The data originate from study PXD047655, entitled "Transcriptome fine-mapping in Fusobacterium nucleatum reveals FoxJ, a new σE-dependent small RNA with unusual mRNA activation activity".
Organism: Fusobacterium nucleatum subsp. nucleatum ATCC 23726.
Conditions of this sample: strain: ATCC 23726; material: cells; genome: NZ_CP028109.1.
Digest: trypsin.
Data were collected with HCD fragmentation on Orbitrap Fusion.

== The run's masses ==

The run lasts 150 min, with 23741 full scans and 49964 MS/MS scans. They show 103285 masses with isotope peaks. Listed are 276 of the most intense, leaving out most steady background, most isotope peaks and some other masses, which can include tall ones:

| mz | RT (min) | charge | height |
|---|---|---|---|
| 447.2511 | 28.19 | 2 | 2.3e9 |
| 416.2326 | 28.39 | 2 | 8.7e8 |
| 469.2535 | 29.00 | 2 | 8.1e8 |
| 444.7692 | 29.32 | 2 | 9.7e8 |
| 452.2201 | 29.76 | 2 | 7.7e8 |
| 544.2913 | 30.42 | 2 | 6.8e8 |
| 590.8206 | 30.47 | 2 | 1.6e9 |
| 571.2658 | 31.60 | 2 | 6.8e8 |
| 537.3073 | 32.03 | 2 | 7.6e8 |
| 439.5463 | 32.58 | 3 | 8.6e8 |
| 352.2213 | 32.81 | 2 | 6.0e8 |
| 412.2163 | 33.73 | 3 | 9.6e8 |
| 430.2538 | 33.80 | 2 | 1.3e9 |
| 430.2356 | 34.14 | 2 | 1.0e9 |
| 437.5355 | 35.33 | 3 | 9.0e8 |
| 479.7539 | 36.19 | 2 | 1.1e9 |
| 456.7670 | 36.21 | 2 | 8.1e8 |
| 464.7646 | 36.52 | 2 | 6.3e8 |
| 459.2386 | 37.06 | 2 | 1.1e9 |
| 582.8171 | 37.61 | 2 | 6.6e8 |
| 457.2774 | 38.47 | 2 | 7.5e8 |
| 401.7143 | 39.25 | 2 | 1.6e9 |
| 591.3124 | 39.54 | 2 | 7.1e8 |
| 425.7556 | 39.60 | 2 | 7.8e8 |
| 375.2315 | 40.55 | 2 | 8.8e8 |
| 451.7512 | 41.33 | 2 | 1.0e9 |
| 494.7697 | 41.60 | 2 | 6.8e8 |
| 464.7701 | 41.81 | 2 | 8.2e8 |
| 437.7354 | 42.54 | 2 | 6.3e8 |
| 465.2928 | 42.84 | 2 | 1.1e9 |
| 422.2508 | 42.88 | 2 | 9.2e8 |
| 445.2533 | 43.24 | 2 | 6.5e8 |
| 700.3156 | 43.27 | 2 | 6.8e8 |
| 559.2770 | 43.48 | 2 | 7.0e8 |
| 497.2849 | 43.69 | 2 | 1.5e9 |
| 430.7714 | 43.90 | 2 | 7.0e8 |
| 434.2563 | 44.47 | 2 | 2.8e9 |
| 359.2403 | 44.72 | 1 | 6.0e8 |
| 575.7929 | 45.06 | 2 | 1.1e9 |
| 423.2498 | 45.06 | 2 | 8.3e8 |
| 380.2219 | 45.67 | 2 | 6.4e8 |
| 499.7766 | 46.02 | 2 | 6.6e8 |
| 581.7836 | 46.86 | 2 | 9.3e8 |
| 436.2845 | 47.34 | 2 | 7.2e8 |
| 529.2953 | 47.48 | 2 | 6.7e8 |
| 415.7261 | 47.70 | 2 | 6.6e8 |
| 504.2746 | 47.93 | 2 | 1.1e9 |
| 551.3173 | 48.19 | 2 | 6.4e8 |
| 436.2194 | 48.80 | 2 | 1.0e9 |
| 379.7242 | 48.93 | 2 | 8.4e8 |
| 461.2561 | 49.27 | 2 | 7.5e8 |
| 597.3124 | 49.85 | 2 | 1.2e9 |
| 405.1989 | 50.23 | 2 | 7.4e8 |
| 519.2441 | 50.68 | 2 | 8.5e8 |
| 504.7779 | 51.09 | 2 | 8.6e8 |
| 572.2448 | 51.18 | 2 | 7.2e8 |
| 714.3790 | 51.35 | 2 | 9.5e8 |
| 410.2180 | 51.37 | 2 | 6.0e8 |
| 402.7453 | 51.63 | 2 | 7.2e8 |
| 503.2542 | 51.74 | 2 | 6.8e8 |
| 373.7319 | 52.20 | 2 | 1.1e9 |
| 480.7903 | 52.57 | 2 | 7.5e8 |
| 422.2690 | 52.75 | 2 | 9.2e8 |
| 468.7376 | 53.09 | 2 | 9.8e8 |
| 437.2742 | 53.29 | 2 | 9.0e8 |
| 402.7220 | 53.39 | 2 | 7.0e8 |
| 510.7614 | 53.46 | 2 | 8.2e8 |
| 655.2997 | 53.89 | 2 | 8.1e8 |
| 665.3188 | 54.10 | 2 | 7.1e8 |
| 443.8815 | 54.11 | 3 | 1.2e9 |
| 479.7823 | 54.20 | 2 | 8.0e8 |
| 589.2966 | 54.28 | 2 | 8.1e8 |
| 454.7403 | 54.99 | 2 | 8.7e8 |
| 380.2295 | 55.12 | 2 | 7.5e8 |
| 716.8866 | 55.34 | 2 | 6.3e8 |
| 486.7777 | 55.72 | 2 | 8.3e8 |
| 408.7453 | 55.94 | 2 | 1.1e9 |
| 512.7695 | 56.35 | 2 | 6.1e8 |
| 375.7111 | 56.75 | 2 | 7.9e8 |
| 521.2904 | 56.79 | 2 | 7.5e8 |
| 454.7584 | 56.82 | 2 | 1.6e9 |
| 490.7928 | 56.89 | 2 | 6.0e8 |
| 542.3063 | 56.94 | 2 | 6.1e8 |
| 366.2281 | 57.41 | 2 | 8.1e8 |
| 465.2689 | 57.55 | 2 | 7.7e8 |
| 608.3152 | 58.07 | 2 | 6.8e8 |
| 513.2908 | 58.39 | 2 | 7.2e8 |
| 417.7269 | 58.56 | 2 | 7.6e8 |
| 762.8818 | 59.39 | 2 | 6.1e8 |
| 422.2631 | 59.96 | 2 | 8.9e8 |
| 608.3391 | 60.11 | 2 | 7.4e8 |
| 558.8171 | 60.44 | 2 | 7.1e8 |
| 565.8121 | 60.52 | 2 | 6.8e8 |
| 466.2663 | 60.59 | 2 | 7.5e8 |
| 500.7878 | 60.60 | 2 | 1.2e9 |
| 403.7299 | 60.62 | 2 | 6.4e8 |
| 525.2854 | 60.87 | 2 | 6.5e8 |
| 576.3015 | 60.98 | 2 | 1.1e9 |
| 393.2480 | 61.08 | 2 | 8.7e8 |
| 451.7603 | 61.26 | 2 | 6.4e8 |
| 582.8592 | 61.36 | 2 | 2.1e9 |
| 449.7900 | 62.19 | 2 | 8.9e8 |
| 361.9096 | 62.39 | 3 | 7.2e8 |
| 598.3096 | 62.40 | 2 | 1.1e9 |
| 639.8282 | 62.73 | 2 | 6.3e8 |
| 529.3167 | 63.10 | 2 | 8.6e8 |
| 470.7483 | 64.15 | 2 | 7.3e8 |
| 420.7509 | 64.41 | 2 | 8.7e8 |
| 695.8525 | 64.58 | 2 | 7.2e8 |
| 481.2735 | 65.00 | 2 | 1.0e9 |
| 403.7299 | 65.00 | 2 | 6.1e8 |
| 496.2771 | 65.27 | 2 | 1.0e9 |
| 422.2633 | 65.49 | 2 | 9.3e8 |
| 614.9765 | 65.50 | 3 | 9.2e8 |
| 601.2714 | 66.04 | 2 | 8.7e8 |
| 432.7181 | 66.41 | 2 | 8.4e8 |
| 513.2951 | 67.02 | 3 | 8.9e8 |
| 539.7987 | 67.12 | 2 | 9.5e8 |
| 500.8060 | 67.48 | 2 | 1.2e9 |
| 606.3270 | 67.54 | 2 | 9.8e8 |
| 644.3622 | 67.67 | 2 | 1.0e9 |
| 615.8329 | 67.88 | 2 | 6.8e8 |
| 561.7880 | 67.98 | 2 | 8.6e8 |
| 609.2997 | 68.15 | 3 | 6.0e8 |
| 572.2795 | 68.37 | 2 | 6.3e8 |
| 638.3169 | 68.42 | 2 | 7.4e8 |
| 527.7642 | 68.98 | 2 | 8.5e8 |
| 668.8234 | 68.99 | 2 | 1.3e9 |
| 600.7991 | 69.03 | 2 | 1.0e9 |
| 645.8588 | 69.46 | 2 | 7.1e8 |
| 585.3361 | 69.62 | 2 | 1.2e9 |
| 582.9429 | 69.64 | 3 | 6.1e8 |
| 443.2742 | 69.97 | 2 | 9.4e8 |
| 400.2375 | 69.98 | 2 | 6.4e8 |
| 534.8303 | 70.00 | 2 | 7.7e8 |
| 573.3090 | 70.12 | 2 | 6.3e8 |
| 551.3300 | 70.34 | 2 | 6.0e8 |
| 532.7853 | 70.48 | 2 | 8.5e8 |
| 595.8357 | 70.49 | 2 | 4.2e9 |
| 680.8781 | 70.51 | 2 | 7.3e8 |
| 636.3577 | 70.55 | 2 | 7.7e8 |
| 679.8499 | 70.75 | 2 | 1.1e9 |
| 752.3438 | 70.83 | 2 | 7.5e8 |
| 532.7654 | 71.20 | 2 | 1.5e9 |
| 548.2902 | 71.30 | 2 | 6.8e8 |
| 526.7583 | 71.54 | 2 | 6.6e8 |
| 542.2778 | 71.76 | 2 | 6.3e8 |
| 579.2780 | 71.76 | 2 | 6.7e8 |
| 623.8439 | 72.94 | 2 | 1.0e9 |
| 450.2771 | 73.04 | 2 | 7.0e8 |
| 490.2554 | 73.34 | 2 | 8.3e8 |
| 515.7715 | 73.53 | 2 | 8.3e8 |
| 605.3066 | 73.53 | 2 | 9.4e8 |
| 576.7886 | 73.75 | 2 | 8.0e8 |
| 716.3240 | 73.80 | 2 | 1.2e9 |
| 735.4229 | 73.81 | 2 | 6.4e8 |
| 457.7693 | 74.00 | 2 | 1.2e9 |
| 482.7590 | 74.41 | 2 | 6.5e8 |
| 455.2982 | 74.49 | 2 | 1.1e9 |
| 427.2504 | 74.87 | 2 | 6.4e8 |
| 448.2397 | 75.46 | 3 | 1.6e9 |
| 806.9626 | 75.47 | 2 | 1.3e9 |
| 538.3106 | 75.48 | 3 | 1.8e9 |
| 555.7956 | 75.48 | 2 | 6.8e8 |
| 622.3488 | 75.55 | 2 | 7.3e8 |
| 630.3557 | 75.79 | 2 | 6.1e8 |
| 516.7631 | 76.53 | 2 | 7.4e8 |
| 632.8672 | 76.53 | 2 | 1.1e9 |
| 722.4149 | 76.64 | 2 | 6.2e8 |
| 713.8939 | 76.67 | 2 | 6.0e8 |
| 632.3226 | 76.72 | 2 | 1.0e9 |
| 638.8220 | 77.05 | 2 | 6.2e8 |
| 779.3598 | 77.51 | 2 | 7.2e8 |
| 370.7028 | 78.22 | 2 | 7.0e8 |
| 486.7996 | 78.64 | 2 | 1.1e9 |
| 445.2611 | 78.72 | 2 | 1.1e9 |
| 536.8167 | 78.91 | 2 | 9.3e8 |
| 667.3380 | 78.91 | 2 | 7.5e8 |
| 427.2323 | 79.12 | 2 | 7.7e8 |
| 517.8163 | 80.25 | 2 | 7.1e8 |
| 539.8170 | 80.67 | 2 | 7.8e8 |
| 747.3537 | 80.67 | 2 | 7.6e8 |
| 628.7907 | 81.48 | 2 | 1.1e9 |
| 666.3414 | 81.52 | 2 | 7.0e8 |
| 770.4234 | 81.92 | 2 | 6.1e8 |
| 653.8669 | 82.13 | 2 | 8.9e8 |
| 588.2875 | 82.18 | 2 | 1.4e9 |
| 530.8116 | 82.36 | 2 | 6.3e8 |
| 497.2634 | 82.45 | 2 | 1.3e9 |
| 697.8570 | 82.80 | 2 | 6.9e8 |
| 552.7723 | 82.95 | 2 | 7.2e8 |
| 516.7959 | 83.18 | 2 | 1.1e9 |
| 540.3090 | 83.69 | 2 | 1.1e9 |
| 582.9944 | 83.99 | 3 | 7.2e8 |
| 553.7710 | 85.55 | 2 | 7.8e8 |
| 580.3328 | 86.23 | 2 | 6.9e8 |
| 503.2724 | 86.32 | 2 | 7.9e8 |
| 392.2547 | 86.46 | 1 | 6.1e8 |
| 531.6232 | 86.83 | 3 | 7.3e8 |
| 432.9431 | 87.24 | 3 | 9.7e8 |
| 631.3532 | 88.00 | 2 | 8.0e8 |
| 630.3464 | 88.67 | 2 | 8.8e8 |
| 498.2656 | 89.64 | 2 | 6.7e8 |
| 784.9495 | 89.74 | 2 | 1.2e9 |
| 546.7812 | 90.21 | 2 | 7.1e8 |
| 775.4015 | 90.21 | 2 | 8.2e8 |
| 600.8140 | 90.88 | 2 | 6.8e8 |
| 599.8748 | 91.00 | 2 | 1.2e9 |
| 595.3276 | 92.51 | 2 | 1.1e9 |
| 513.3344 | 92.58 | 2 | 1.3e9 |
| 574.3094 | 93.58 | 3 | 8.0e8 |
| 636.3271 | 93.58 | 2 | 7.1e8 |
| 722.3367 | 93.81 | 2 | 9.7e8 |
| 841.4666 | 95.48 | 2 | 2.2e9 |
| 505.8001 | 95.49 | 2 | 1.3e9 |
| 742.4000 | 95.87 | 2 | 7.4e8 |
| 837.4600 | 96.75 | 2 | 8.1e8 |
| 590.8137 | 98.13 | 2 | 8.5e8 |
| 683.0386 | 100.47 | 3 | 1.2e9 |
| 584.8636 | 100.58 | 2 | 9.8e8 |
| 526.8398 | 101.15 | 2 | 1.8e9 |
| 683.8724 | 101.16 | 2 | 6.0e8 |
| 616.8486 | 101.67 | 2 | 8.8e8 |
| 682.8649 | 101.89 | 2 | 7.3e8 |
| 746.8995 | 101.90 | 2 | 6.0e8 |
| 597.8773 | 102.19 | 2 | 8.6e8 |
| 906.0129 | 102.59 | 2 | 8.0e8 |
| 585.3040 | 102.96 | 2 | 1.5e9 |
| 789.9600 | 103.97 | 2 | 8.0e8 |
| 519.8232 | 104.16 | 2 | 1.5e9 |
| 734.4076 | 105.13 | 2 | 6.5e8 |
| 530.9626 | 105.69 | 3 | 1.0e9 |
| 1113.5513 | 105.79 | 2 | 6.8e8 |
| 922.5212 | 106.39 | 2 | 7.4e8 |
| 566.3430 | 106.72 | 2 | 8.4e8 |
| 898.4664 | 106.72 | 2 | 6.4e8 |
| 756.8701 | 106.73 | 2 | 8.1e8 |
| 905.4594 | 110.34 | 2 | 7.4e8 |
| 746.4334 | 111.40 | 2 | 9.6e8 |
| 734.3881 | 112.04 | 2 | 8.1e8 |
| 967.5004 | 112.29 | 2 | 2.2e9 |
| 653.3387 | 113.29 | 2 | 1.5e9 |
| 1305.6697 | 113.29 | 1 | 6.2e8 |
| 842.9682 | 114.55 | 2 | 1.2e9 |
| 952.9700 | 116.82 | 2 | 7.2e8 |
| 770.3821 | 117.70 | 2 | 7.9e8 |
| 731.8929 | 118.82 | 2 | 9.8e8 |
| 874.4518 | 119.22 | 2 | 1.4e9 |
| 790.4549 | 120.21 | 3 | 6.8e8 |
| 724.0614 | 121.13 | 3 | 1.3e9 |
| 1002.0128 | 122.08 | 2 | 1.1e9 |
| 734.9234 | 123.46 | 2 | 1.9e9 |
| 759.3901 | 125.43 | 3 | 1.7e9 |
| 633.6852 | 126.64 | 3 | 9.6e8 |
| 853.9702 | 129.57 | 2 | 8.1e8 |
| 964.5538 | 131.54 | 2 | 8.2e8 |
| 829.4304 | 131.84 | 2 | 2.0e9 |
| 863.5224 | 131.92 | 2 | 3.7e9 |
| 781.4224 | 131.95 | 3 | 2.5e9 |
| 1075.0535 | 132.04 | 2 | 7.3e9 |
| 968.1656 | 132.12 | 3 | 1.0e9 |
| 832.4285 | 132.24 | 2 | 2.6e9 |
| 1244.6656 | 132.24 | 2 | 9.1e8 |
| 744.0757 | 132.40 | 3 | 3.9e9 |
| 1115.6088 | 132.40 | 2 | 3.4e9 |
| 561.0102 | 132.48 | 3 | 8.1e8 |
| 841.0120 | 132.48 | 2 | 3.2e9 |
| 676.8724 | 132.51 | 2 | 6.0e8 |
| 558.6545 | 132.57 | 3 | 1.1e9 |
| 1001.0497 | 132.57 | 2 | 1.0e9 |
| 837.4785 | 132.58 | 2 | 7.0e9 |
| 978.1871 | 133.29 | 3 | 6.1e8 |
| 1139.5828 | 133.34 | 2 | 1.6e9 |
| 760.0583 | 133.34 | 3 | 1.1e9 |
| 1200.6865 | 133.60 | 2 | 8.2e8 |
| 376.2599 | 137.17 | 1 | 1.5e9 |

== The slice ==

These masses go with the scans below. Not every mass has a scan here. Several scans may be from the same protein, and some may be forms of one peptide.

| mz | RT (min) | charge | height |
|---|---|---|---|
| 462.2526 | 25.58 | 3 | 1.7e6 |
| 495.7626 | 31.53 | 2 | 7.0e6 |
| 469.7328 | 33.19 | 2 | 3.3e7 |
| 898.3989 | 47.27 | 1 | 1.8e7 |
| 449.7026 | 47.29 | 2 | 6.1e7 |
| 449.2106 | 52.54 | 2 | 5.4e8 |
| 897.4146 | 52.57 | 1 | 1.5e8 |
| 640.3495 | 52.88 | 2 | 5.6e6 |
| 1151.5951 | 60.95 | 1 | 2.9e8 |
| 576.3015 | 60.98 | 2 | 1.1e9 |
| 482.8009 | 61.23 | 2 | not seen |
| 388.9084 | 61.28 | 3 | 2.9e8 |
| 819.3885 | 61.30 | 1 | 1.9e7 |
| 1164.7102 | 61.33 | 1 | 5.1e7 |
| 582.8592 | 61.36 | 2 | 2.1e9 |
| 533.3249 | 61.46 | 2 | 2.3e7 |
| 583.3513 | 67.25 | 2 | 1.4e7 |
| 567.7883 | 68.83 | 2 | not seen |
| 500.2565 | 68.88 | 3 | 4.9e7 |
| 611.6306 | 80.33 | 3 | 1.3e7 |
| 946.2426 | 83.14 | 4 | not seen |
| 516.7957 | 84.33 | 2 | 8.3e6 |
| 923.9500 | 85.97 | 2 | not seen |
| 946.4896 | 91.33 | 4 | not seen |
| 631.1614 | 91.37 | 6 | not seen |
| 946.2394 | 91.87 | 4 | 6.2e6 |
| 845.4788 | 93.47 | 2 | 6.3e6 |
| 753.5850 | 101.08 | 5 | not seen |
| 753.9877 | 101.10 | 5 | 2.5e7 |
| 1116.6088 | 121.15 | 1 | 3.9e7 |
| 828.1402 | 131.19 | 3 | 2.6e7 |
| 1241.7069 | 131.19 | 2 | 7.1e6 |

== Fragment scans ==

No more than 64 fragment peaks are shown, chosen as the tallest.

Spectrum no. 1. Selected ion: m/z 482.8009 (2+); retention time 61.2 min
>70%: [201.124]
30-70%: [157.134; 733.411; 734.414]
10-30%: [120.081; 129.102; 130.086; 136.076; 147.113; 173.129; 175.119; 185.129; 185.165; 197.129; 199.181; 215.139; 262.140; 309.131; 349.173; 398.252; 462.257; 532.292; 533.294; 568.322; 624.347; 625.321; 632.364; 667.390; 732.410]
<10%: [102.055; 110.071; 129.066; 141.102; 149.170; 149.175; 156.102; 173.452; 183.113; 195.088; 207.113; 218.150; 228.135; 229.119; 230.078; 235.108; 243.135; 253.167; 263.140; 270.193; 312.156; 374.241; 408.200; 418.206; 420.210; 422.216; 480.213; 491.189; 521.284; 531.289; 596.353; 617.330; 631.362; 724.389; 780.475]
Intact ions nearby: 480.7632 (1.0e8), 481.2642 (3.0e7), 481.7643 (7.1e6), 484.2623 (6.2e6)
Ions assigned: y_1 (147.113), y_3 (374.241), y_5 (568.322), y_6 (667.390), y_7 (780.475), b_2 (185.129), y_1-H2O (129.102), y_1-NH3 (130.086), a_2 (157.134), immonium H (110.071)
Proposed sequence: ALLVGHNIK 85%
From: Electron transfer flavoprotein FAD-binding domain protein (etfA, D5RDU7)

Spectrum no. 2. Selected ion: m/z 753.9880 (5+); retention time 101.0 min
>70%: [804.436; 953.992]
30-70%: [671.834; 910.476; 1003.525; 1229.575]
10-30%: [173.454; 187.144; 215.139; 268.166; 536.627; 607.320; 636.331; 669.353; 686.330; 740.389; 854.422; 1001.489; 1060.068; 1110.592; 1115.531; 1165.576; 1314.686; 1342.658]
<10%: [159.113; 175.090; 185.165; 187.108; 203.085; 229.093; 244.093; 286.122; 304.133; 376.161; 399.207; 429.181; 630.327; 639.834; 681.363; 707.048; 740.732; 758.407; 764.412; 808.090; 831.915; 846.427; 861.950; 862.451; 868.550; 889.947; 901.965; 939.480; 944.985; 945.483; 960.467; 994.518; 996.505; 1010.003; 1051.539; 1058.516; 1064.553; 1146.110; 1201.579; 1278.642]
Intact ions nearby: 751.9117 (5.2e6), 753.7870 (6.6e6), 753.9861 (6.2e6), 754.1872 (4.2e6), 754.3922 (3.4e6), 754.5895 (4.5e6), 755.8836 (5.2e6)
Ions assigned: y_14^2+ (804.436), y_14^3+ (536.627), y_15^2+ (861.950), y_16^2+ (910.476), y_16^3+ (607.320), y_17^2+ (953.992), y_17^3+ (636.331), y_18^2+ (1003.525), y_18^3+ (669.353), y_19^2+ (1060.068), y_19^3+ (707.048), y_20^2+ (1110.592), y_20^3+ (740.732), y_21^2+ (1146.110), y_21^3+ (764.412), y_22^3+ (808.090), y_16-NH3^2+ (901.965), y_17-H2O^2+ (944.985), y_17-NH3^2+ (945.483), y_18-H2O^2+ (994.518), int VS-CO (159.113), int MA-CO (175.090), int VS (187.108), int TI-CO (187.144), int MA (203.085), int TI (215.139), int MAT-H2O (286.122), int MAT (304.133), y_15^2+ isotope (862.451)
Proposed sequence: QLGMTRPAFGGN(deam)LMATIVSPDHRPQMATVRPGVMK 65% / QLGMTR(cit)PAFGGNLMATIVSPDHRPQMATVRPGVMK 10% / Q(deam)LGMTRPAFGGNLMATIVSPDHRPQMATVRPGVMK 10% / QLGMTRPAFGGNLMATIVSPDHRPQMATVRPGVMK selected as M+1 5%
From: Electron transfer flavoprotein FAD-binding domain protein (etfA, D5RDU7)

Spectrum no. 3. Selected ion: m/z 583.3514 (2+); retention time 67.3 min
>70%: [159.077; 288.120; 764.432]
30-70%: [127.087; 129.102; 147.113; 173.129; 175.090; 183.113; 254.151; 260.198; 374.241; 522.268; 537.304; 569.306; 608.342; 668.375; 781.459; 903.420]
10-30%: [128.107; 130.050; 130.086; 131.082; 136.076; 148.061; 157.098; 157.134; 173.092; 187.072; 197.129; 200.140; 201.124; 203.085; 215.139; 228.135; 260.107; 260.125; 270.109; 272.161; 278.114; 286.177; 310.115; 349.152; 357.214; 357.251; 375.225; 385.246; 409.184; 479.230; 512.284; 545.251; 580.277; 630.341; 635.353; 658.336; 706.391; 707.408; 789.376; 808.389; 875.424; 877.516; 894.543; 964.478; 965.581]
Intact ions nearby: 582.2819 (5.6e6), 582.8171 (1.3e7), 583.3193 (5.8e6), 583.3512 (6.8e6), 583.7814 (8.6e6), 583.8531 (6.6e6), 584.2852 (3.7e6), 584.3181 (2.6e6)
Ions assigned: y_1 (147.113), y_2 (260.198), y_3 (375.225), y_4 (512.284), y_5 (569.306), y_6 (668.375), y_7 (781.459), y_8 (894.543), y_9 (965.581), b_2 (201.124), b_3 (272.161), b_4 (385.246), y_1-H2O (129.102), y_1-NH3 (130.086), y_3-H2O (357.214), y_7-NH3 (764.432), y_8-NH3 (877.516), b_2-H2O (183.113), b_3-H2O (254.151), a_2 (173.129), a_4 (357.251), int TAL (286.177), int GHN(deam) (310.115), int VGHN(deam) (409.184)
Proposed sequence: VTALLVGHN(deam)IK 95%
From: Electron transfer flavoprotein FAD-binding domain protein (etfA, D5RDU7)

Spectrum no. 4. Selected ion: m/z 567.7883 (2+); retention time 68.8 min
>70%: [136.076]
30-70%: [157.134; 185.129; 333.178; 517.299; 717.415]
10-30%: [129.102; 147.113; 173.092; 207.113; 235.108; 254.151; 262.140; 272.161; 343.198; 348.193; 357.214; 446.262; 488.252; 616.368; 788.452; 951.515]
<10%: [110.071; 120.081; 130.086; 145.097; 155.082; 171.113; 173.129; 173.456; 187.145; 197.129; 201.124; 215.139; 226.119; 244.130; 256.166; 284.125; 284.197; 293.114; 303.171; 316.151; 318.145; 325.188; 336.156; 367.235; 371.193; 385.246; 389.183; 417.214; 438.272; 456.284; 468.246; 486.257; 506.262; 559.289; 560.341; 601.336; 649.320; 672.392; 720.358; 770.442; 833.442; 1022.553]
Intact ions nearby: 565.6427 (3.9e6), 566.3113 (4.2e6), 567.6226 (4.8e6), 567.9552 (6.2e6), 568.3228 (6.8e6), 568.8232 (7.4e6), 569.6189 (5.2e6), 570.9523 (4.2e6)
Ions assigned: y_1 (147.113), y_2 (244.130), y_3 (357.214), y_6 (720.358), y_7 (833.442), b_2 (173.092), b_5 (486.257), b_6 (649.320), y_1-H2O (129.102), y_1-NH3 (130.086), y_2-H2O (226.119), b_2-H2O (155.082), b_3-H2O (284.125), b_5-H2O (468.246), a_2 (145.097), int LAY (348.193), immonium Y (136.076)
Proposed sequence: ATELAYEIN(-nh3)K 75%
From: Electron transfer flavoprotein FAD-binding domain protein (etfA, D5RDU7), if the peptide is right

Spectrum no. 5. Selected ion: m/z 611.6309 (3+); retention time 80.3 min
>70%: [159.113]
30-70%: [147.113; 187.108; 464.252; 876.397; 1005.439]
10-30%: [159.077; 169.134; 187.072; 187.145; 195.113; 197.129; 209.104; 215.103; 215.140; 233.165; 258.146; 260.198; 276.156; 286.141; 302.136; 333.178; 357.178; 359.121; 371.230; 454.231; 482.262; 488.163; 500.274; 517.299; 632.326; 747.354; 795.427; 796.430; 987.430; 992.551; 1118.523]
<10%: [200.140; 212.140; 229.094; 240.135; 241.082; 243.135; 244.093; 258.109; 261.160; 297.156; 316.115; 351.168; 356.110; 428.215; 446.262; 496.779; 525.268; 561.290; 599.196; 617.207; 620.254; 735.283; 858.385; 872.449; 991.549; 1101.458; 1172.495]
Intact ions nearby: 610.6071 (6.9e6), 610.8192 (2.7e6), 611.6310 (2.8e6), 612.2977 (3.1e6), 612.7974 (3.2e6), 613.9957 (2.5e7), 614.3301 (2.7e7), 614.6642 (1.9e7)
Ions assigned: y_1 (147.113), y_2 (260.198), y_4 (517.299), y_5 (632.326), y_6 (747.354), y_7 (876.397), y_8 (1005.439), y_9 (1118.523), b_2 (187.108), b_3 (302.136), y_3-H2O (371.230), y_4-NH3 (500.274), y_7-H2O (858.385), y_8-H2O (987.430), b_5-H2O (454.231), b_6-H2O (525.268), a_2 (159.113), int TL-CO (187.145), int TL-H2O (197.129), int VD (215.103), int TL (215.140), int LE (243.135), int DQ (244.093), int QE (258.109), int DVA (286.141), int DVAA (357.178), int DDQ (359.121), int EDDQ (488.163)
Proposed sequence: SVDVAAATLEEDDQELK 99%
From: Electron transfer flavoprotein FAD-binding domain protein (etfA, D5RDU7)

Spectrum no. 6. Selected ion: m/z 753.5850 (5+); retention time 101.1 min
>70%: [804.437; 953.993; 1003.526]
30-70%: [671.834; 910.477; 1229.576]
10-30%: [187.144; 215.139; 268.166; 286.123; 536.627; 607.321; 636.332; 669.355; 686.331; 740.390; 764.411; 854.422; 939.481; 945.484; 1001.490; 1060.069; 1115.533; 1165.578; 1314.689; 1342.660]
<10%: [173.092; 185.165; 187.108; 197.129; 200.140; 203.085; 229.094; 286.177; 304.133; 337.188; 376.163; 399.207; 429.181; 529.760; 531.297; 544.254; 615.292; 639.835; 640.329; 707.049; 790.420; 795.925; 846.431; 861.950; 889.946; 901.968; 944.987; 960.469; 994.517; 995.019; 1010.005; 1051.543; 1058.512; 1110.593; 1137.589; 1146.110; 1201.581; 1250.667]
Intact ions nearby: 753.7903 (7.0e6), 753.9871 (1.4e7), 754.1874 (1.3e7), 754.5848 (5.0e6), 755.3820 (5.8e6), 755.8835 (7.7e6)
Ions assigned: y_5 (531.297), y_14^2+ (804.437), y_14^3+ (536.627), y_15^2+ (861.950), y_16^2+ (910.477), y_16^3+ (607.321), y_17^2+ (953.993), y_17^3+ (636.332), y_18^2+ (1003.526), y_18^3+ (669.355), y_19^2+ (1060.069), y_19^3+ (707.049), y_20^2+ (1110.593), y_21^2+ (1146.110), y_21^3+ (764.411), y_28^3+ (994.517), b_4 (429.181), b_6 (686.331), b_8 (854.422), b_9 (1001.490), b_10 (1058.512), b_10^2+ (529.760), b_11 (1115.533), b_12 (1229.576), b_12^2+ (615.292), b_13 (1342.660), b_13^2+ (671.834), y_14-NH3^2+ (795.925), y_16-NH3^2+ (901.968), y_17-H2O^2+ (944.987), y_17-NH3^2+ (945.484), y_18-NH3^2+ (995.019), y_21-NH3^2+ (1137.589), b_8-CH4SO (790.420), b_12-CH4SO (1165.578), a_2 (197.129), a_12 (1201.581), int AT (173.092), int VS (187.108), int TI-CO (187.144), int MA (203.085), int TI (215.139), int GGN (229.094), int ATI-H2O (268.166), int MAT-H2O (286.123), int ATI (286.177), int MAT (304.133), int FGGN (376.163), int PAFGGN (544.254)
Proposed sequence: (pyro)-QLGM(ox)TRPAFGGNLMATIVSPDHRPQMATVRPGVMK 99%
From: Electron transfer flavoprotein FAD-binding domain protein (etfA, D5RDU7)

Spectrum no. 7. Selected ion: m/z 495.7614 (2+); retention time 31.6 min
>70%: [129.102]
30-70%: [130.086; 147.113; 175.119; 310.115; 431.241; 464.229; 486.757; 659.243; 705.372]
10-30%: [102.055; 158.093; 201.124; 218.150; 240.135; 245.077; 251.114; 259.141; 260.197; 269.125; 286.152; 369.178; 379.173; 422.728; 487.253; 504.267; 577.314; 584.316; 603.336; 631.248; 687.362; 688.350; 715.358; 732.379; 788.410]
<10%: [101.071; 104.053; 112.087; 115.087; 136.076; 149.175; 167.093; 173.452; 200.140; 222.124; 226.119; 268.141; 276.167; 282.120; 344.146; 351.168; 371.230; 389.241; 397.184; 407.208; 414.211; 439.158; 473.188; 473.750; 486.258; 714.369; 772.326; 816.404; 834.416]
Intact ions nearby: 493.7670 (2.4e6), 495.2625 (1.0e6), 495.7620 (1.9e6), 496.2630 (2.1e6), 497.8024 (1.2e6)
Ions assigned: y_1 (175.119), y_2 (276.167), y_3 (407.208), y_4 (464.229), y_5 (577.314), y_6 (705.372), y_7^2+ (431.241), b_2 (286.152), b_3 (414.211), b_5 (584.316), b_6 (715.358), b_7 (816.404), y_1-NH3 (158.093), y_2-NH3 (259.141), y_6-H2O (687.362), y_6-NH3 (688.350), y_7-NH3^2+ (422.728), b_2-H2O (268.141), b_2-NH3 (269.125), b_3-NH3 (397.184), a_1 (102.055), a_7 (788.410), prec-H2O^2+ (486.757), prec-NH3^2+ (487.253), immonium Q (101.071), immonium M (104.053), immonium R-NH3 (112.087)
Proposed sequence: ERQLGMTR 99%
From: Electron transfer flavoprotein FAD-binding domain protein (etfA, D5RDU7)

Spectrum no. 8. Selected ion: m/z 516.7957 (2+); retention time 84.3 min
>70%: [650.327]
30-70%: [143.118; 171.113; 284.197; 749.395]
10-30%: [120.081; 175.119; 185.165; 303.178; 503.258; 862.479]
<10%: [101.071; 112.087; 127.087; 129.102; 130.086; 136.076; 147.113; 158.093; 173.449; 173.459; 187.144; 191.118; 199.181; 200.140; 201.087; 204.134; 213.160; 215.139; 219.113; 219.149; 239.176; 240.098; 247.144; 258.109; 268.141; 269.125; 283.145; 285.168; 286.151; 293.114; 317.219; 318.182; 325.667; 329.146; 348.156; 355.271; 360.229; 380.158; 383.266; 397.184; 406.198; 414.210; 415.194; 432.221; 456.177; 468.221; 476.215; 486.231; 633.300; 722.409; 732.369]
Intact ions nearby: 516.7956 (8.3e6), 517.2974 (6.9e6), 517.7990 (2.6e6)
Ions assigned: y_1 (175.119), y_2 (303.178), y_3 (432.221), y_4 (503.258), y_5 (650.327), y_5^2+ (325.667), y_6 (749.395), y_7 (862.479), b_2 (171.113), b_3 (284.197), b_4 (383.266), y_1-NH3 (158.093), y_2-H2O (285.168), y_2-NH3 (286.151), y_3-H2O (414.210), y_3-NH3 (415.194), y_4-NH3 (486.231), y_5-NH3 (633.300), y_6-NH3 (732.369), a_2 (143.118), a_4 (355.271), int LV-CO (185.165), int FA-CO (191.118), int AE (201.087), int LV (213.160), int FA (219.113), int VF-CO (219.149), int EQ-H2O (240.098), int VF (247.144), int EQ (258.109), int VFA (318.182), int AEQ (329.146), int FAE (348.156), int LVF (360.229), int FAEQ (476.215), immonium Q (101.071), immonium R-NH3 (112.087), immonium F (120.081)
Proposed sequence: GILVFAEQR 99%
From: Electron transfer flavoprotein FAD-binding domain protein (etfA, D5RDU7)

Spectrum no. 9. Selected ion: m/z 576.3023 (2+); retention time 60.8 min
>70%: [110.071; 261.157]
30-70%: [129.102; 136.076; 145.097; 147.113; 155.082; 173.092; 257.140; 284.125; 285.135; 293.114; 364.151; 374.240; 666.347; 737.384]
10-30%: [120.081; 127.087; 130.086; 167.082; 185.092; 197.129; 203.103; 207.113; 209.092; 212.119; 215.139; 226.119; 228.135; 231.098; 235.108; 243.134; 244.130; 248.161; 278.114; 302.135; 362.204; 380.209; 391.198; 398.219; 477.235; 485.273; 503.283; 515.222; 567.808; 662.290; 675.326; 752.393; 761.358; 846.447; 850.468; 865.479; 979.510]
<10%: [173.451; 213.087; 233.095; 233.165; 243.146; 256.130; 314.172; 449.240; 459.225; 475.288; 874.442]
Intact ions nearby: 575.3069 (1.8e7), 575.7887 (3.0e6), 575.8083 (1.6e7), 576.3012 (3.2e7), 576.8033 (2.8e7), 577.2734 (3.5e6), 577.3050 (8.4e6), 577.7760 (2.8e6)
Ions assigned: y_1 (147.113), y_2 (261.157), y_3 (374.240), y_4 (503.283), y_5 (666.347), y_6 (737.384), y_7 (850.468), y_8 (979.510), b_2 (173.092), b_3 (302.135), y_1-H2O (129.102), y_1-NH3 (130.086), y_2-H2O (243.146), y_2-NH3 (244.130), y_4-H2O (485.273), b_2-H2O (155.082), b_3-H2O (284.125), a_2 (145.097), int TE-CO (203.103), int AY-CO (207.113), int TE-H2O (213.087), int EL-CO (215.139), int IN (228.135), int TE (231.098), int AY (235.108), int EL (243.134), int YE (293.114), int ELA (314.172), int AYE (364.151), int ELAY (477.235), immonium Y (136.076)
Proposed sequence: ATELAYEINK 99%
From: Electron transfer flavoprotein FAD-binding domain protein (etfA, D5RDU7)
Probable co-eluting peptide: HFIYNLNTK (2+, m/z 575.31): y_2 (248.161), b_2 (285.135), y_3 (362.204), b_3 (398.219), y_4 (475.288), b_5 (675.326), y_6 (752.393), y_7 (865.479)

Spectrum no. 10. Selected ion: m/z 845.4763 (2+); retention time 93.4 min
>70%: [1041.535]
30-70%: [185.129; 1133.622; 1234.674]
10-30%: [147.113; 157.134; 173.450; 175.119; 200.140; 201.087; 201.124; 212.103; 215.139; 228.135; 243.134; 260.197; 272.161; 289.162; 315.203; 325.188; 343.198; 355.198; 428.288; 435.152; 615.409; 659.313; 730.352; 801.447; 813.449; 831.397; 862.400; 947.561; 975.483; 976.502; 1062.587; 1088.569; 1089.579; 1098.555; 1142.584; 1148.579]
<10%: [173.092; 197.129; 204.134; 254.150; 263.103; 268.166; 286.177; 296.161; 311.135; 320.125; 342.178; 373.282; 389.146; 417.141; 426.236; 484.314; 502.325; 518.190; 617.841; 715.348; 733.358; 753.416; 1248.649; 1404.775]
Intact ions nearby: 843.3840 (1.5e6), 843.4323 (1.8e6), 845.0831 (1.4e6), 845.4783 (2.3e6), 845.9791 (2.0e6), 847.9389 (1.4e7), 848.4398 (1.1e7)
Ions assigned: y_1 (147.113), y_2 (260.197), y_3 (373.282), y_4 (502.325), y_5 (615.409), y_8 (947.561), y_9 (1062.587), y_10 (1133.622), y_11 (1234.674), y_11^2+ (617.841), y_13 (1404.775), y_14^2+ (753.416), b_2 (185.129), b_3 (286.177), b_4 (343.198), y_4-H2O (484.314), b_3-H2O (268.166), b_4-H2O (325.188), a_2 (157.134), a_4 (315.203), int TGL-H2O (254.150), int TGL (272.161)
Proposed sequence: IATGLTADCTKLELLK 99%
From: Electron transfer flavoprotein FAD-binding domain protein (etfA, D5RDU7)

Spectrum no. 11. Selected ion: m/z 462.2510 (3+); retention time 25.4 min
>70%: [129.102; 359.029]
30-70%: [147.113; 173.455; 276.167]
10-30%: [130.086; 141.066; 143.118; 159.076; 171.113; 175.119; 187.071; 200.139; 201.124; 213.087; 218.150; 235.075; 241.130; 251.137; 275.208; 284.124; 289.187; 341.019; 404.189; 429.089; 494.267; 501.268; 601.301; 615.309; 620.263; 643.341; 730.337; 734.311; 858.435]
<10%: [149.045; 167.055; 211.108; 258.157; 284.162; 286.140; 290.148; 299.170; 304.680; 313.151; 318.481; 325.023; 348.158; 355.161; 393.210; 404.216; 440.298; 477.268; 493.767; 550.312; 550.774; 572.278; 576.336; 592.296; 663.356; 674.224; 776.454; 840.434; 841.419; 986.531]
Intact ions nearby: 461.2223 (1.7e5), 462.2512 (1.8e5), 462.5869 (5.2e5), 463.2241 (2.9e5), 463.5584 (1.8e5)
Ions assigned: y_1 (147.113), y_2 (218.150), y_3 (289.187), y_4 (404.216), y_5 (501.268), y_5^2+ (251.137), y_6 (615.309), y_7 (730.337), y_8 (858.435), y_9 (986.531), y_9^2+ (493.767), y_10^2+ (550.312), y_12^2+ (643.341), b_2 (171.113), b_3 (286.140), y_1-H2O (129.102), y_1-NH3 (130.086), y_2-H2O (200.139), y_2-NH3 (201.124), a_2 (143.118), int PDA (284.124), int PDAA (355.161), y_9^2+ isotope (494.267)
Proposed sequence: VADIKKN(deam)NPDAAK 95%
From: Electron transfer flavoprotein FAD-binding domain protein (etfA, D5RDU7)

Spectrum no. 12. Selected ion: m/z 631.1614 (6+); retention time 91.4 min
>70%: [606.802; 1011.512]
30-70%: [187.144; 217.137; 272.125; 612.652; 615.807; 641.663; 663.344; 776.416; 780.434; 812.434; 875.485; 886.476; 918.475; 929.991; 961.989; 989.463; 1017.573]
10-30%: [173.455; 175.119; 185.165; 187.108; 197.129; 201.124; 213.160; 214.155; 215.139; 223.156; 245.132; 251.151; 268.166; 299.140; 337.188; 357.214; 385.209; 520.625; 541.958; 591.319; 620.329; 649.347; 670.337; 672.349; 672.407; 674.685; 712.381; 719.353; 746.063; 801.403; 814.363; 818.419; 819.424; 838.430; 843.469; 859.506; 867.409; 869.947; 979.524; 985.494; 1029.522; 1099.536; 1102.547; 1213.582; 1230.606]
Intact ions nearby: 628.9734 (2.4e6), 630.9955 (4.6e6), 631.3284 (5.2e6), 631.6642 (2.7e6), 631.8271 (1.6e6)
Ions assigned: y_14^2+ (812.434), y_14^3+ (541.958), y_15^2+ (869.947), y_16^2+ (918.475), y_16^3+ (612.652), y_17^2+ (961.989), y_17^3+ (641.663), y_18^3+ (674.685), y_19^3+ (712.381), y_20^3+ (746.063), b_12 (1230.606), b_12^2+ (615.807), b_13^2+ (672.349), b_18^2+ (929.991), y_8-NH3 (886.476), y_14-CH4SO^2+ (780.434), b_6-NH3 (670.337), b_8-NH3 (838.430), b_9-NH3 (985.494), b_11-NH3 (1099.536), b_12-NH3 (1213.582), b_12-H2O^2+ (606.802), b_13-H2O^2+ (663.344), a_2 (214.155), prec-CH4SO^6+ (620.329), int IV-CO (185.165), int VS (187.108), int TI-CO (187.144), int TI-H2O (197.129), int TV (201.124), int IV (213.160), int TI (215.139), int LM-CO (217.137), int LM (245.132)
Proposed sequence: QLGMTRPAFGGNLMATIVSPDHRPQMATVRPGVM(ox)K selected as M+1 45% / QLGMTRPAFGGNLMATIVSPDHRPQM(ox)ATVRPGVMK selected as M+1 45%
From: Electron transfer flavoprotein FAD-binding domain protein (etfA, D5RDU7)

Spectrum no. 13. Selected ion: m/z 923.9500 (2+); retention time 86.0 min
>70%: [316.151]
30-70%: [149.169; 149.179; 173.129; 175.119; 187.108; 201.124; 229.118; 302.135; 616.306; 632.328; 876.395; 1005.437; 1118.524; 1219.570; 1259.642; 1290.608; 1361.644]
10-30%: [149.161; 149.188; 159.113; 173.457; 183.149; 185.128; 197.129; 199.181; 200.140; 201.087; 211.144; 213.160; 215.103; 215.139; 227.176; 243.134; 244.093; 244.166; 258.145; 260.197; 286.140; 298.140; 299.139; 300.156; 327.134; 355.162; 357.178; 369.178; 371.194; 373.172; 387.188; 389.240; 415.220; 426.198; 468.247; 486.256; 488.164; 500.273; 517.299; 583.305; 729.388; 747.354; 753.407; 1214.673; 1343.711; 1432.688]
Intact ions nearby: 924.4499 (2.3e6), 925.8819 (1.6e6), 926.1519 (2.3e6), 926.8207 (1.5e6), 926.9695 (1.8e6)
Ions assigned: y_2 (260.197), y_3 (389.240), y_4 (517.299), y_5 (632.328), y_6 (747.354), y_7 (876.395), y_8 (1005.437), y_9 (1118.524), y_10 (1219.570), y_11 (1290.608), y_12 (1361.644), y_13 (1432.688), b_2 (187.108), b_3 (302.135), b_4 (415.220), b_5 (486.256), y_4-NH3 (500.273), b_5-H2O (468.247), a_2 (159.113), int DIA (300.156), int QEL (371.194), int EDDQ (488.164)
Proposed sequence: SVDIAAATLEEDDQELK 99%
From: a variant or close relative of Electron transfer flavoprotein FAD-binding domain protein (etfA, D5RDU7)

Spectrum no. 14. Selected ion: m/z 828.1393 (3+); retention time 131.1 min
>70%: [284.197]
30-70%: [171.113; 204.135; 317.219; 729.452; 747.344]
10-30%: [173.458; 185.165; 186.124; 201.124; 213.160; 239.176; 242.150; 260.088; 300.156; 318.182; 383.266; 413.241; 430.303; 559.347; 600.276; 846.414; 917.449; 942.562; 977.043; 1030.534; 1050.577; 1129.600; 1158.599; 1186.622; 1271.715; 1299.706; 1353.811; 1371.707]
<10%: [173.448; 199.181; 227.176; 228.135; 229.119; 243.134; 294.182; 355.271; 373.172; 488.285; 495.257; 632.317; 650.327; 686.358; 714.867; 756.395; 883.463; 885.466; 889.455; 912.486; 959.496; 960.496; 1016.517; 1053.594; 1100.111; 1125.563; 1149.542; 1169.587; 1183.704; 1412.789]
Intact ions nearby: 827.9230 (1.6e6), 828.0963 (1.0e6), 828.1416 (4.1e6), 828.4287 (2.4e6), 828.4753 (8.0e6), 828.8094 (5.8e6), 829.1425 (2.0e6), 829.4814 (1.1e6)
Compared with scan 8, the neutral mass is about 1449.82 Da heavier. Recurring here: that scan's b_2, b_3 and b_4. Moved by the same mass, divided by the ion's charge: scan 8's y_5^2+ to 1050.577 (y_19^2+ here).
Ions assigned: y_2 (204.135), y_3 (317.219), y_4 (430.303), y_5 (559.347), y_7 (729.452), y_9 (942.562), y_11 (1183.704), y_13 (1353.811), y_18^2+ (977.043), y_19^2+ (1050.577), y_20^2+ (1100.111), b_2 (171.113), b_3 (284.197), b_4 (383.266), b_10 (1129.600), b_11 (1186.622), b_12 (1299.706), b_13 (1412.789), y_2-H2O (186.124), y_10-NH3 (1053.594), b_11-NH3 (1169.587), a_4 (355.271), a_12 (1271.715), int LV-CO (185.165), int IL-CO (199.181), int LV (213.160), int IL (227.176), int LQ (242.150), int LE (243.134), int GLE (300.156), int VFA (318.182), int GLEL (413.241)
Proposed sequence: GILVFAEQRDGILQNVGLELLGK 99%
From: Electron transfer flavoprotein FAD-binding domain protein (etfA, D5RDU7)

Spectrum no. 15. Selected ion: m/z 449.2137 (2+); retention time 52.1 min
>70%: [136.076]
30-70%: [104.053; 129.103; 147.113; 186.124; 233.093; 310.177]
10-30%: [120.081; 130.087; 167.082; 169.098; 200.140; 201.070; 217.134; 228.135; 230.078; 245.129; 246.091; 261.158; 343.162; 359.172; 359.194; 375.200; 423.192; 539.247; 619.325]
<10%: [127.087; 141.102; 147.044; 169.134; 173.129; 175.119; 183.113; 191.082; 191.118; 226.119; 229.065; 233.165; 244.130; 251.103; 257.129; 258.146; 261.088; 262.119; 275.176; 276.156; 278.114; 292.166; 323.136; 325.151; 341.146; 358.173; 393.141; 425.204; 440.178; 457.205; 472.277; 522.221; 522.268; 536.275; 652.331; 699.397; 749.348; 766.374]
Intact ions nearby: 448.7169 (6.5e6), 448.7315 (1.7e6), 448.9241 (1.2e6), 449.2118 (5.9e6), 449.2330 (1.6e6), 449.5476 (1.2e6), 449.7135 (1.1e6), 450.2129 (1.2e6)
Ions assigned: y_1 (147.113), y_2 (310.177), y_3 (425.204), y_4 (539.247), y_5 (652.331), y_6 (766.374), b_2 (246.091), b_3 (359.172), y_1-H2O (129.103), y_1-NH3 (130.087), y_2-H2O (292.166), y_4-NH3 (522.221), y_6-NH3 (749.348), b_2-NH3 (229.065), int LND (343.162), int NDY (393.141), int NLND (457.205), immonium M (104.053), immonium Y (136.076)
Proposed sequence: MNLNDYK 90%
From: Electron transfer flavoprotein FAD-binding domain protein (etfA, D5RDU7)

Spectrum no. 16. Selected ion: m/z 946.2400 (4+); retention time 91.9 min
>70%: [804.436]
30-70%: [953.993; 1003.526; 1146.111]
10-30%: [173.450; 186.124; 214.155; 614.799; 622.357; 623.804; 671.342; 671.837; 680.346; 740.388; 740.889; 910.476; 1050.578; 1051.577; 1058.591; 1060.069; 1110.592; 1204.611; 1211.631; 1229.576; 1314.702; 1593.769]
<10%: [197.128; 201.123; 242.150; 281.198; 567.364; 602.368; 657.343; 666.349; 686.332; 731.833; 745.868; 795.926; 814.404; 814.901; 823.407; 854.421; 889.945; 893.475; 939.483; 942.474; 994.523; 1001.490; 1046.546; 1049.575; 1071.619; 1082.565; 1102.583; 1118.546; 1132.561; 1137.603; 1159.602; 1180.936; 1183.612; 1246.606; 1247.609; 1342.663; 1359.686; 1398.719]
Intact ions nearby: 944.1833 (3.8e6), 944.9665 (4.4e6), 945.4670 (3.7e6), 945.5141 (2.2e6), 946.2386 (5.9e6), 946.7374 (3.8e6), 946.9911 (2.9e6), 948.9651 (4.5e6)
Ions assigned: y_12 (1314.702), y_14^2+ (804.436), y_16^2+ (910.476), y_17^2+ (953.993), y_18^2+ (1003.526), y_19^2+ (1060.069), y_20^2+ (1110.592), y_21^2+ (1146.111), y_22^2+ (1211.631), y_28^3+ (994.523), b_2 (242.150), b_11 (1132.561), b_12 (1246.606), b_12^2+ (623.804), b_13 (1359.686), b_13^2+ (680.346), b_14^2+ (745.868), y_14-NH3^2+ (795.926), y_21-NH3^2+ (1137.603), b_6-NH3 (686.332), b_8-NH3 (854.421), b_9-NH3 (1001.490), b_12-NH3 (1229.576), b_12-H2O^2+ (614.799), b_13-NH3 (1342.663), b_13-H2O^2+ (671.342), b_13-NH3^2+ (671.837), a_2 (214.155), int TV (201.123), b_12 isotope (1247.609)
Proposed sequence: QLGM(ox)TRPAFGGNLMATIVSPDHRPQMATVRPGVMK selected as M+1 90%
From: Electron transfer flavoprotein FAD-binding domain protein (etfA, D5RDU7)

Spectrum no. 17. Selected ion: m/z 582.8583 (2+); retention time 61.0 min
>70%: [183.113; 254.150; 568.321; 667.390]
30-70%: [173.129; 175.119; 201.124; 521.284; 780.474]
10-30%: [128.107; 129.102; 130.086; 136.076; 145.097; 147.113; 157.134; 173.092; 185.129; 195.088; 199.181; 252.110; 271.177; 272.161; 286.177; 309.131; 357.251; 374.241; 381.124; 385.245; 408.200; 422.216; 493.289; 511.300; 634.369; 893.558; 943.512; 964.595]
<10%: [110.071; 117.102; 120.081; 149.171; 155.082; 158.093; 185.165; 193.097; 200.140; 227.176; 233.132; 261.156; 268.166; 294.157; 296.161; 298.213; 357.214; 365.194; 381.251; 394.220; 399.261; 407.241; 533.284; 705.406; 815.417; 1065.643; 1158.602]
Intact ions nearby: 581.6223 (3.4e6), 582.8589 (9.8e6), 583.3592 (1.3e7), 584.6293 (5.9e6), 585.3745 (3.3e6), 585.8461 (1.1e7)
Relative to scan 3, this peptide measures about 0.99 Da lighter. Shared peaks include that scan's b_2, b_3, b_4 and y_1. Shifted by that mass: that scan's y_3 to 374.241, y_4 to 511.300, y_5 to 568.321, y_6 to 667.390, y_7 to 780.474.
Ions assigned: y_1 (147.113), y_3 (374.241), y_4 (511.300), y_5 (568.321), y_6 (667.390), y_7 (780.474), y_8 (893.558), y_9 (964.595), y_10 (1065.643), b_2 (201.124), b_3 (272.161), b_4 (385.245), y_1-H2O (129.102), y_1-NH3 (130.086), y_3-NH3 (357.214), y_4-H2O (493.289), b_2-H2O (183.113), b_3-H2O (254.150), a_2 (173.129), a_4 (357.251), int TA-CO (145.097), int TA-H2O (155.082), int AL-CO (157.134), int TA (173.092), int AL (185.129), int GH (195.088), int LL-CO (199.181), int LL (227.176), int HN (252.110), int TAL-H2O (268.166), int TAL (286.177), int VGH (294.157), int ALL (298.213), int GHN (309.131), int HNI (365.194), int TALL (399.261), int LVGH (407.241), int VGHN (408.200), int GHNI (422.216), immonium H (110.071)
Proposed sequence: VTALLVGHNIK 99%
From: Electron transfer flavoprotein FAD-binding domain protein (etfA, D5RDU7)

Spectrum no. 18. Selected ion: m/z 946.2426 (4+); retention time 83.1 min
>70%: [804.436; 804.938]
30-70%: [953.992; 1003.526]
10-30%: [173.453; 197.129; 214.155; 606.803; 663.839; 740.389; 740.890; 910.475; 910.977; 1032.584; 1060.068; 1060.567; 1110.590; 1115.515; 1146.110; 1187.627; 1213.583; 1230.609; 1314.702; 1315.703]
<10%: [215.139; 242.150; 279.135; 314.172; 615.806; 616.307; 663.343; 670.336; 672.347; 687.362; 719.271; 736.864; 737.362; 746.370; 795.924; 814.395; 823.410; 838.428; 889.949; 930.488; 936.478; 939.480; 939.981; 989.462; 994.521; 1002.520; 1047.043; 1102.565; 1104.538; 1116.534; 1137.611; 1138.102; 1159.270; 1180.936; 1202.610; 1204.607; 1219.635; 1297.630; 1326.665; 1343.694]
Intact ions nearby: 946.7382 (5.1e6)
Ions assigned: y_12 (1314.702), y_14^2+ (804.436), y_16^2+ (910.475), y_17^2+ (953.992), y_18^2+ (1003.526), y_19^2+ (1060.068), y_20^2+ (1110.590), y_21^2+ (1146.110), y_22^2+ (1219.635), b_2 (242.150), b_6 (687.362), b_9 (1002.520), b_12 (1230.609), b_12^2+ (615.806), b_13 (1343.694), b_13^2+ (672.347), y_14-NH3^2+ (795.924), y_18-H2O^2+ (994.521), y_22-CH4SO^2+ (1187.627), b_6-NH3 (670.336), b_8-NH3 (838.428), b_12-NH3 (1213.583), b_12-H2O^2+ (606.803), b_13-NH3 (1326.665), b_13-H2O^2+ (663.343), b_13-NH3^2+ (663.839), b_14-H2O^2+ (736.864), a_2 (214.155), a_12 (1202.610), a_13 (1315.703), int TI-H2O (197.129), int TI (215.139), b_12^2+ isotope (616.307), b_14-H2O^2+ isotope (737.362), y_14^2+ isotope (804.938), y_16^2+ isotope (910.977), y_19^2+ isotope (1060.567)
Proposed sequence: QLGMTRPAFGGNLM(ox)ATIVSPDHRPQMATVRPGVMK selected as M+1 90%
From: Electron transfer flavoprotein FAD-binding domain protein (etfA, D5RDU7)

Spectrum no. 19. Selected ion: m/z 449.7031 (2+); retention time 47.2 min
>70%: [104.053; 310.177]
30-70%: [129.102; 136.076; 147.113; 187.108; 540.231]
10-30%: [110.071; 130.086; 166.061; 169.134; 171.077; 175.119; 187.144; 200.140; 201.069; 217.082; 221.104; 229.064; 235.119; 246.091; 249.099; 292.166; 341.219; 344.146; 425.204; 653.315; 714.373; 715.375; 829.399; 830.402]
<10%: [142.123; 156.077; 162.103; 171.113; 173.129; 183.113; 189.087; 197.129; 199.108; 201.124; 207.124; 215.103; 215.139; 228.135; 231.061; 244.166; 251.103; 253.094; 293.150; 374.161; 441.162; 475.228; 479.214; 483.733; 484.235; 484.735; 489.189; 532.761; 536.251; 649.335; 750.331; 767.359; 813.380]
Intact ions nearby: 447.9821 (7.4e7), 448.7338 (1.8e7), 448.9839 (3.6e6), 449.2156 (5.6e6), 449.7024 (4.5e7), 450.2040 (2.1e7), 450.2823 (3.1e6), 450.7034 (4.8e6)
Against scan 15, this peptide measures about 0.98 Da heavier. The peaks in common include scan 15's b_2, y_1, y_2 and y_3. Shifted by that mass: scan 15's y_4 to 540.231, y_5 to 653.315, y_6 to 767.359.
Ions assigned: y_1 (147.113), y_2 (310.177), y_3 (425.204), y_4 (540.231), y_5 (653.315), y_6 (767.359), b_2 (246.091), y_1-H2O (129.102), y_1-NH3 (130.086), y_2-H2O (292.166), y_2-NH3 (293.150), y_6-NH3 (750.331), b_2-NH3 (229.064), int NL-CO (200.140), int NL (228.135), int N(deam)D (231.061), int LN(deam)D (344.146), immonium M (104.053), immonium Y (136.076)
Proposed sequence: MNLN(deam)DYK 99%
From: Electron transfer flavoprotein FAD-binding domain protein (etfA, D5RDU7)

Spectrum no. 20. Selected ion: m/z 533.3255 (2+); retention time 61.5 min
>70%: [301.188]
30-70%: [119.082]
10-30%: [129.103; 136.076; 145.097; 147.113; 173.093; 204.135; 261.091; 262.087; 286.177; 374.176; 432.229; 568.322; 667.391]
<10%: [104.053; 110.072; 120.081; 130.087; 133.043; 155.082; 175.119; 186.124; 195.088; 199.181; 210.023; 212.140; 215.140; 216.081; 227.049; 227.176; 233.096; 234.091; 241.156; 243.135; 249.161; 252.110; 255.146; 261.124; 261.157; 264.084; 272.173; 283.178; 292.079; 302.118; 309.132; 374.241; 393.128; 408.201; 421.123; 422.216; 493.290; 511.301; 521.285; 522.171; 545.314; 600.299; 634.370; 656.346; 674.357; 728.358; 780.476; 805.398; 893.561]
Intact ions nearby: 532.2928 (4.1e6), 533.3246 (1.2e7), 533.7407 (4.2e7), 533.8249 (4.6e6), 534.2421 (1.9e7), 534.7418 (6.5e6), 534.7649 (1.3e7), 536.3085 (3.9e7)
Compared with scan 17, the neutral mass is about 99.07 Da lighter. The peaks in common include scan 17's y_1, y_3, y_4, y_5, y_6, y_7 and y_8. Moved by the same mass: that scan's b_3 to 173.093 (b_2 here), b_4 to 286.177 (b_3 here).
Ions assigned: y_1 (147.113), y_3 (374.241), y_4 (511.301), y_5 (568.322), y_6 (667.391), y_7 (780.476), y_8 (893.561), b_2 (173.093), b_3 (286.177), y_1-H2O (129.103), y_1-NH3 (130.087), y_4-H2O (493.290), b_2-H2O (155.082), a_2 (145.097), int GHN (309.132), int VGHN (408.201), int GHNI (422.216), immonium H (110.072)
Proposed sequence: TALLVGHNIK 99%
From: Electron transfer flavoprotein FAD-binding domain protein (etfA, D5RDU7)

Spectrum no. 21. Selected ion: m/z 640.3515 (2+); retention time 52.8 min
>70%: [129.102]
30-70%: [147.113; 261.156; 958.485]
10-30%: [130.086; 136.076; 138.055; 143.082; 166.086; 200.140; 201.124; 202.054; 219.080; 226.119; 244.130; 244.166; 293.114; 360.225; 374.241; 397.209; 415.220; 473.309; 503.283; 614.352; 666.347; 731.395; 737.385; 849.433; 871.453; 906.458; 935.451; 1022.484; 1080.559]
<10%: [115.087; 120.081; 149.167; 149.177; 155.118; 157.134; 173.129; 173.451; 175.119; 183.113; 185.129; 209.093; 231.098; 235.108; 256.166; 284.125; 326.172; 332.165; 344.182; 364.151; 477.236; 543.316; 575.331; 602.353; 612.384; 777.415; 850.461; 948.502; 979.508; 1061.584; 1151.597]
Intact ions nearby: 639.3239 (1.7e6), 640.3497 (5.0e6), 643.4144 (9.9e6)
Against scan 9, the neutral mass is about 128.10 Da heavier. Shared peaks include that scan's y_1, y_2, y_3, y_4, y_5, y_6, y_7 and y_8.
Ions assigned: y_1 (147.113), y_2 (261.156), y_3 (374.241), y_4 (503.283), y_5 (666.347), y_6 (737.385), y_7 (850.461), y_8 (979.508), y_9 (1080.559), y_10 (1151.597), b_2 (200.140), b_5 (543.316), b_6 (614.352), b_7 (777.415), b_8 (906.458), y_1-H2O (129.102), y_1-NH3 (130.086), y_2-NH3 (244.130), b_2-NH3 (183.113), int TEL-H2O (326.172), int TEL (344.182), int AYE (364.151), int ATEL (415.220), int ELAY (477.236), immonium Y (136.076)
Proposed sequence: KATELAYEINK 99%
From: Electron transfer flavoprotein FAD-binding domain protein (etfA, D5RDU7)

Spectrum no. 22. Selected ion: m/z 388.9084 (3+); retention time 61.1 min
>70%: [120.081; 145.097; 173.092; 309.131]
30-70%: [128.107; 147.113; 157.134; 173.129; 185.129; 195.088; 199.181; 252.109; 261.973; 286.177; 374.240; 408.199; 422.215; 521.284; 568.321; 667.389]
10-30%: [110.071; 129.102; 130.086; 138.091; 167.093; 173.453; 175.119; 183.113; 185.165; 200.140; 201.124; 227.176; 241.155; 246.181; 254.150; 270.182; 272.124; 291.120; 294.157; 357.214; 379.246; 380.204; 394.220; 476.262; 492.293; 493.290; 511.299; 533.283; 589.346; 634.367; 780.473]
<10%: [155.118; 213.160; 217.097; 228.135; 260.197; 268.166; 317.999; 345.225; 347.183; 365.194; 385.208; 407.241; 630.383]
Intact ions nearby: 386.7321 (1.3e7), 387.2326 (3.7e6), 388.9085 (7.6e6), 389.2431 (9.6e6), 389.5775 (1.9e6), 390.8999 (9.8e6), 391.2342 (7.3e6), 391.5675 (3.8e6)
The same neutral mass as scan 17, in a different charge state and at about the same time. Recurring here: that scan's b_2, y_1, y_3, y_4, y_5, y_6 and y_7.
Ions assigned: y_1 (147.113), y_2 (260.197), y_3 (374.240), y_4 (511.299), y_5 (568.321), y_6 (667.389), y_7 (780.473), b_2 (201.124), y_1-H2O (129.102), y_1-NH3 (130.086), y_3-NH3 (357.214), y_4-H2O (493.290), b_2-H2O (183.113), b_3-H2O (254.150), a_2 (173.129), int TAL-H2O (268.166), int LVG (270.182), int TAL (286.177), int VGH (294.157), int GHN (309.131), int HNI (365.194), int LVGH (407.241), int VGHN (408.199), int GHNI (422.215), immonium H (110.071)
Proposed sequence: VTALLVGHNIK 99%
From: Electron transfer flavoprotein FAD-binding domain protein (etfA, D5RDU7)

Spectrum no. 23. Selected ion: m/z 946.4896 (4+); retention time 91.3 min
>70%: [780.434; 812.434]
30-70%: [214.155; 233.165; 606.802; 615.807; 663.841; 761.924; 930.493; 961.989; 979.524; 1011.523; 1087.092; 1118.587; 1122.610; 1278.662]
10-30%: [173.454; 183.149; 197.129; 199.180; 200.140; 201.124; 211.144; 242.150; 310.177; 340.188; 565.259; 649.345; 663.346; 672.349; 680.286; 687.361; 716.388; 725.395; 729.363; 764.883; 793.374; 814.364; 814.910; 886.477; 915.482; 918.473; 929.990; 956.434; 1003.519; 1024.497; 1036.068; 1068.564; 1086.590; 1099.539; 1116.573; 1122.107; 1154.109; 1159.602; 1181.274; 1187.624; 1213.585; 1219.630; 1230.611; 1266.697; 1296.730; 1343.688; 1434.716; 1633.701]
Ions assigned: y_14^2+ (812.434), y_16^2+ (918.473), y_17^2+ (961.989), y_18^2+ (1011.523), y_20^2+ (1118.587), y_21^2+ (1154.109), y_22^2+ (1219.630), b_2 (242.150), b_6 (687.361), b_11 (1116.573), b_12 (1230.611), b_12^2+ (615.807), b_13 (1343.688), b_13^2+ (672.349), b_18^2+ (929.990), y_8-NH3 (886.477), y_12-CH4SO (1266.697), y_14-CH4SO^2+ (780.434), y_18-CH4SO^2+ (979.524), y_20-CH4SO^2+ (1086.590), y_21-CH4SO^2+ (1122.107), y_22-CH4SO^2+ (1187.624), b_11-NH3 (1099.539), b_12-NH3 (1213.585), b_12-H2O^2+ (606.802), b_13-H2O^2+ (663.346), b_13-NH3^2+ (663.841), b_14-NH3^2+ (729.363), b_16-H2O^2+ (814.910), a_2 (214.155), int TV (201.124), b_18^2+ isotope (930.493), y_20-CH4SO^2+ isotope (1087.092), y_21-CH4SO^2+ isotope (1122.610)
Proposed sequence: QLGMTRPAFGGNLMATIVSPDHRPQMATVRPGVM(ox)K selected as M+2 60% / QLGMTRPAFGGNLMATIVSPDHRPQM(ox)ATVRPGVMK selected as M+2 25%
From: Electron transfer flavoprotein FAD-binding domain protein (etfA, D5RDU7)

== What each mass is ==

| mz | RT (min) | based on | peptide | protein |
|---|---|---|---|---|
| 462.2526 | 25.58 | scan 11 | VADIKKN(deam)NPDAAK | etfA |
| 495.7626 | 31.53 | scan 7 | ERQLGMTR | etfA |
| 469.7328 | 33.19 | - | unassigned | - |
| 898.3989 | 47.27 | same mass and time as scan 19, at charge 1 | MNLN(deam)DYK | etfA |
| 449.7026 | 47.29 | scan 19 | MNLN(deam)DYK | etfA |
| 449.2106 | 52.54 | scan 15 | MNLNDYK | etfA |
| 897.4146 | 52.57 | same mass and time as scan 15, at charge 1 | MNLNDYK | etfA |
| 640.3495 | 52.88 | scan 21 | KATELAYEINK | etfA |
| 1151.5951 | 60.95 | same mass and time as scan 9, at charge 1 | ATELAYEINK | etfA |
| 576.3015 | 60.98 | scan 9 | ATELAYEINK | etfA |
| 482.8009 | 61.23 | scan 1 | ALLVGHNIK | etfA |
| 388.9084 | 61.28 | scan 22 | VTALLVGHNIK | etfA |
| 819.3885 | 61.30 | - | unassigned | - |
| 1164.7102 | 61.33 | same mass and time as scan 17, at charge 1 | VTALLVGHNIK | etfA |
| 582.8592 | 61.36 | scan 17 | VTALLVGHNIK | etfA |
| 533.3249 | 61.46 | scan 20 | TALLVGHNIK | etfA |
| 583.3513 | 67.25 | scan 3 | VTALLVGHN(deam)IK | etfA |
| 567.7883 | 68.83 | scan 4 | ATELAYEIN(-nh3)K (uncertain) | etfA, if the peptide is right |
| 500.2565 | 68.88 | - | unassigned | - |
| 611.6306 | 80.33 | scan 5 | SVDVAAATLEEDDQELK | etfA |
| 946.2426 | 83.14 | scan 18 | QLGMTRPAFGGNLM(ox)ATIVSPDHRPQMATVRPGVMK selected as M+1 | etfA |
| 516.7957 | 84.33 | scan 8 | GILVFAEQR | etfA |
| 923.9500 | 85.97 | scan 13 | SVDIAAATLEEDDQELK | a variant or close relative of etfA |
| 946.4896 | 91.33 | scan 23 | QLGMTRPAFGGNLMATIVSPDHRPQMATVRPGVM(ox)K selected as M+2 (site uncertain) | etfA |
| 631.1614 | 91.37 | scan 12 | QLGMTRPAFGGNLMATIVSPDHRPQMATVRPGVM(ox)K selected as M+1 (site uncertain) | etfA |
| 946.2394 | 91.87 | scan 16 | QLGM(ox)TRPAFGGNLMATIVSPDHRPQMATVRPGVMK selected as M+1 | etfA |
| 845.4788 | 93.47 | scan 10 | IATGLTADCTKLELLK | etfA |
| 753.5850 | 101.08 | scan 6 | (pyro)-QLGM(ox)TRPAFGGNLMATIVSPDHRPQMATVRPGVMK | etfA |
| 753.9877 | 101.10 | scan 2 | QLGMTRPAFGGN(deam)LMATIVSPDHRPQMATVRPGVMK (modification uncertain) | etfA |
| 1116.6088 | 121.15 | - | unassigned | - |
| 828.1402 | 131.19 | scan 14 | GILVFAEQRDGILQNVGLELLGK | etfA |
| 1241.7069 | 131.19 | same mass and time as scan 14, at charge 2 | GILVFAEQRDGILQNVGLELLGK | etfA |

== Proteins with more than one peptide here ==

- Scans 1, 2, 3, 5, 6, 7, 8, 9, 10, 11, 12, 13, 14, 15, 16, 17, 18, 19, 20, 21, 22 and 23: 14 peptides of Electron transfer flavoprotein FAD-binding domain protein (etfA, D5RDU7) or of its close relatives. Scan 4 may belong here too.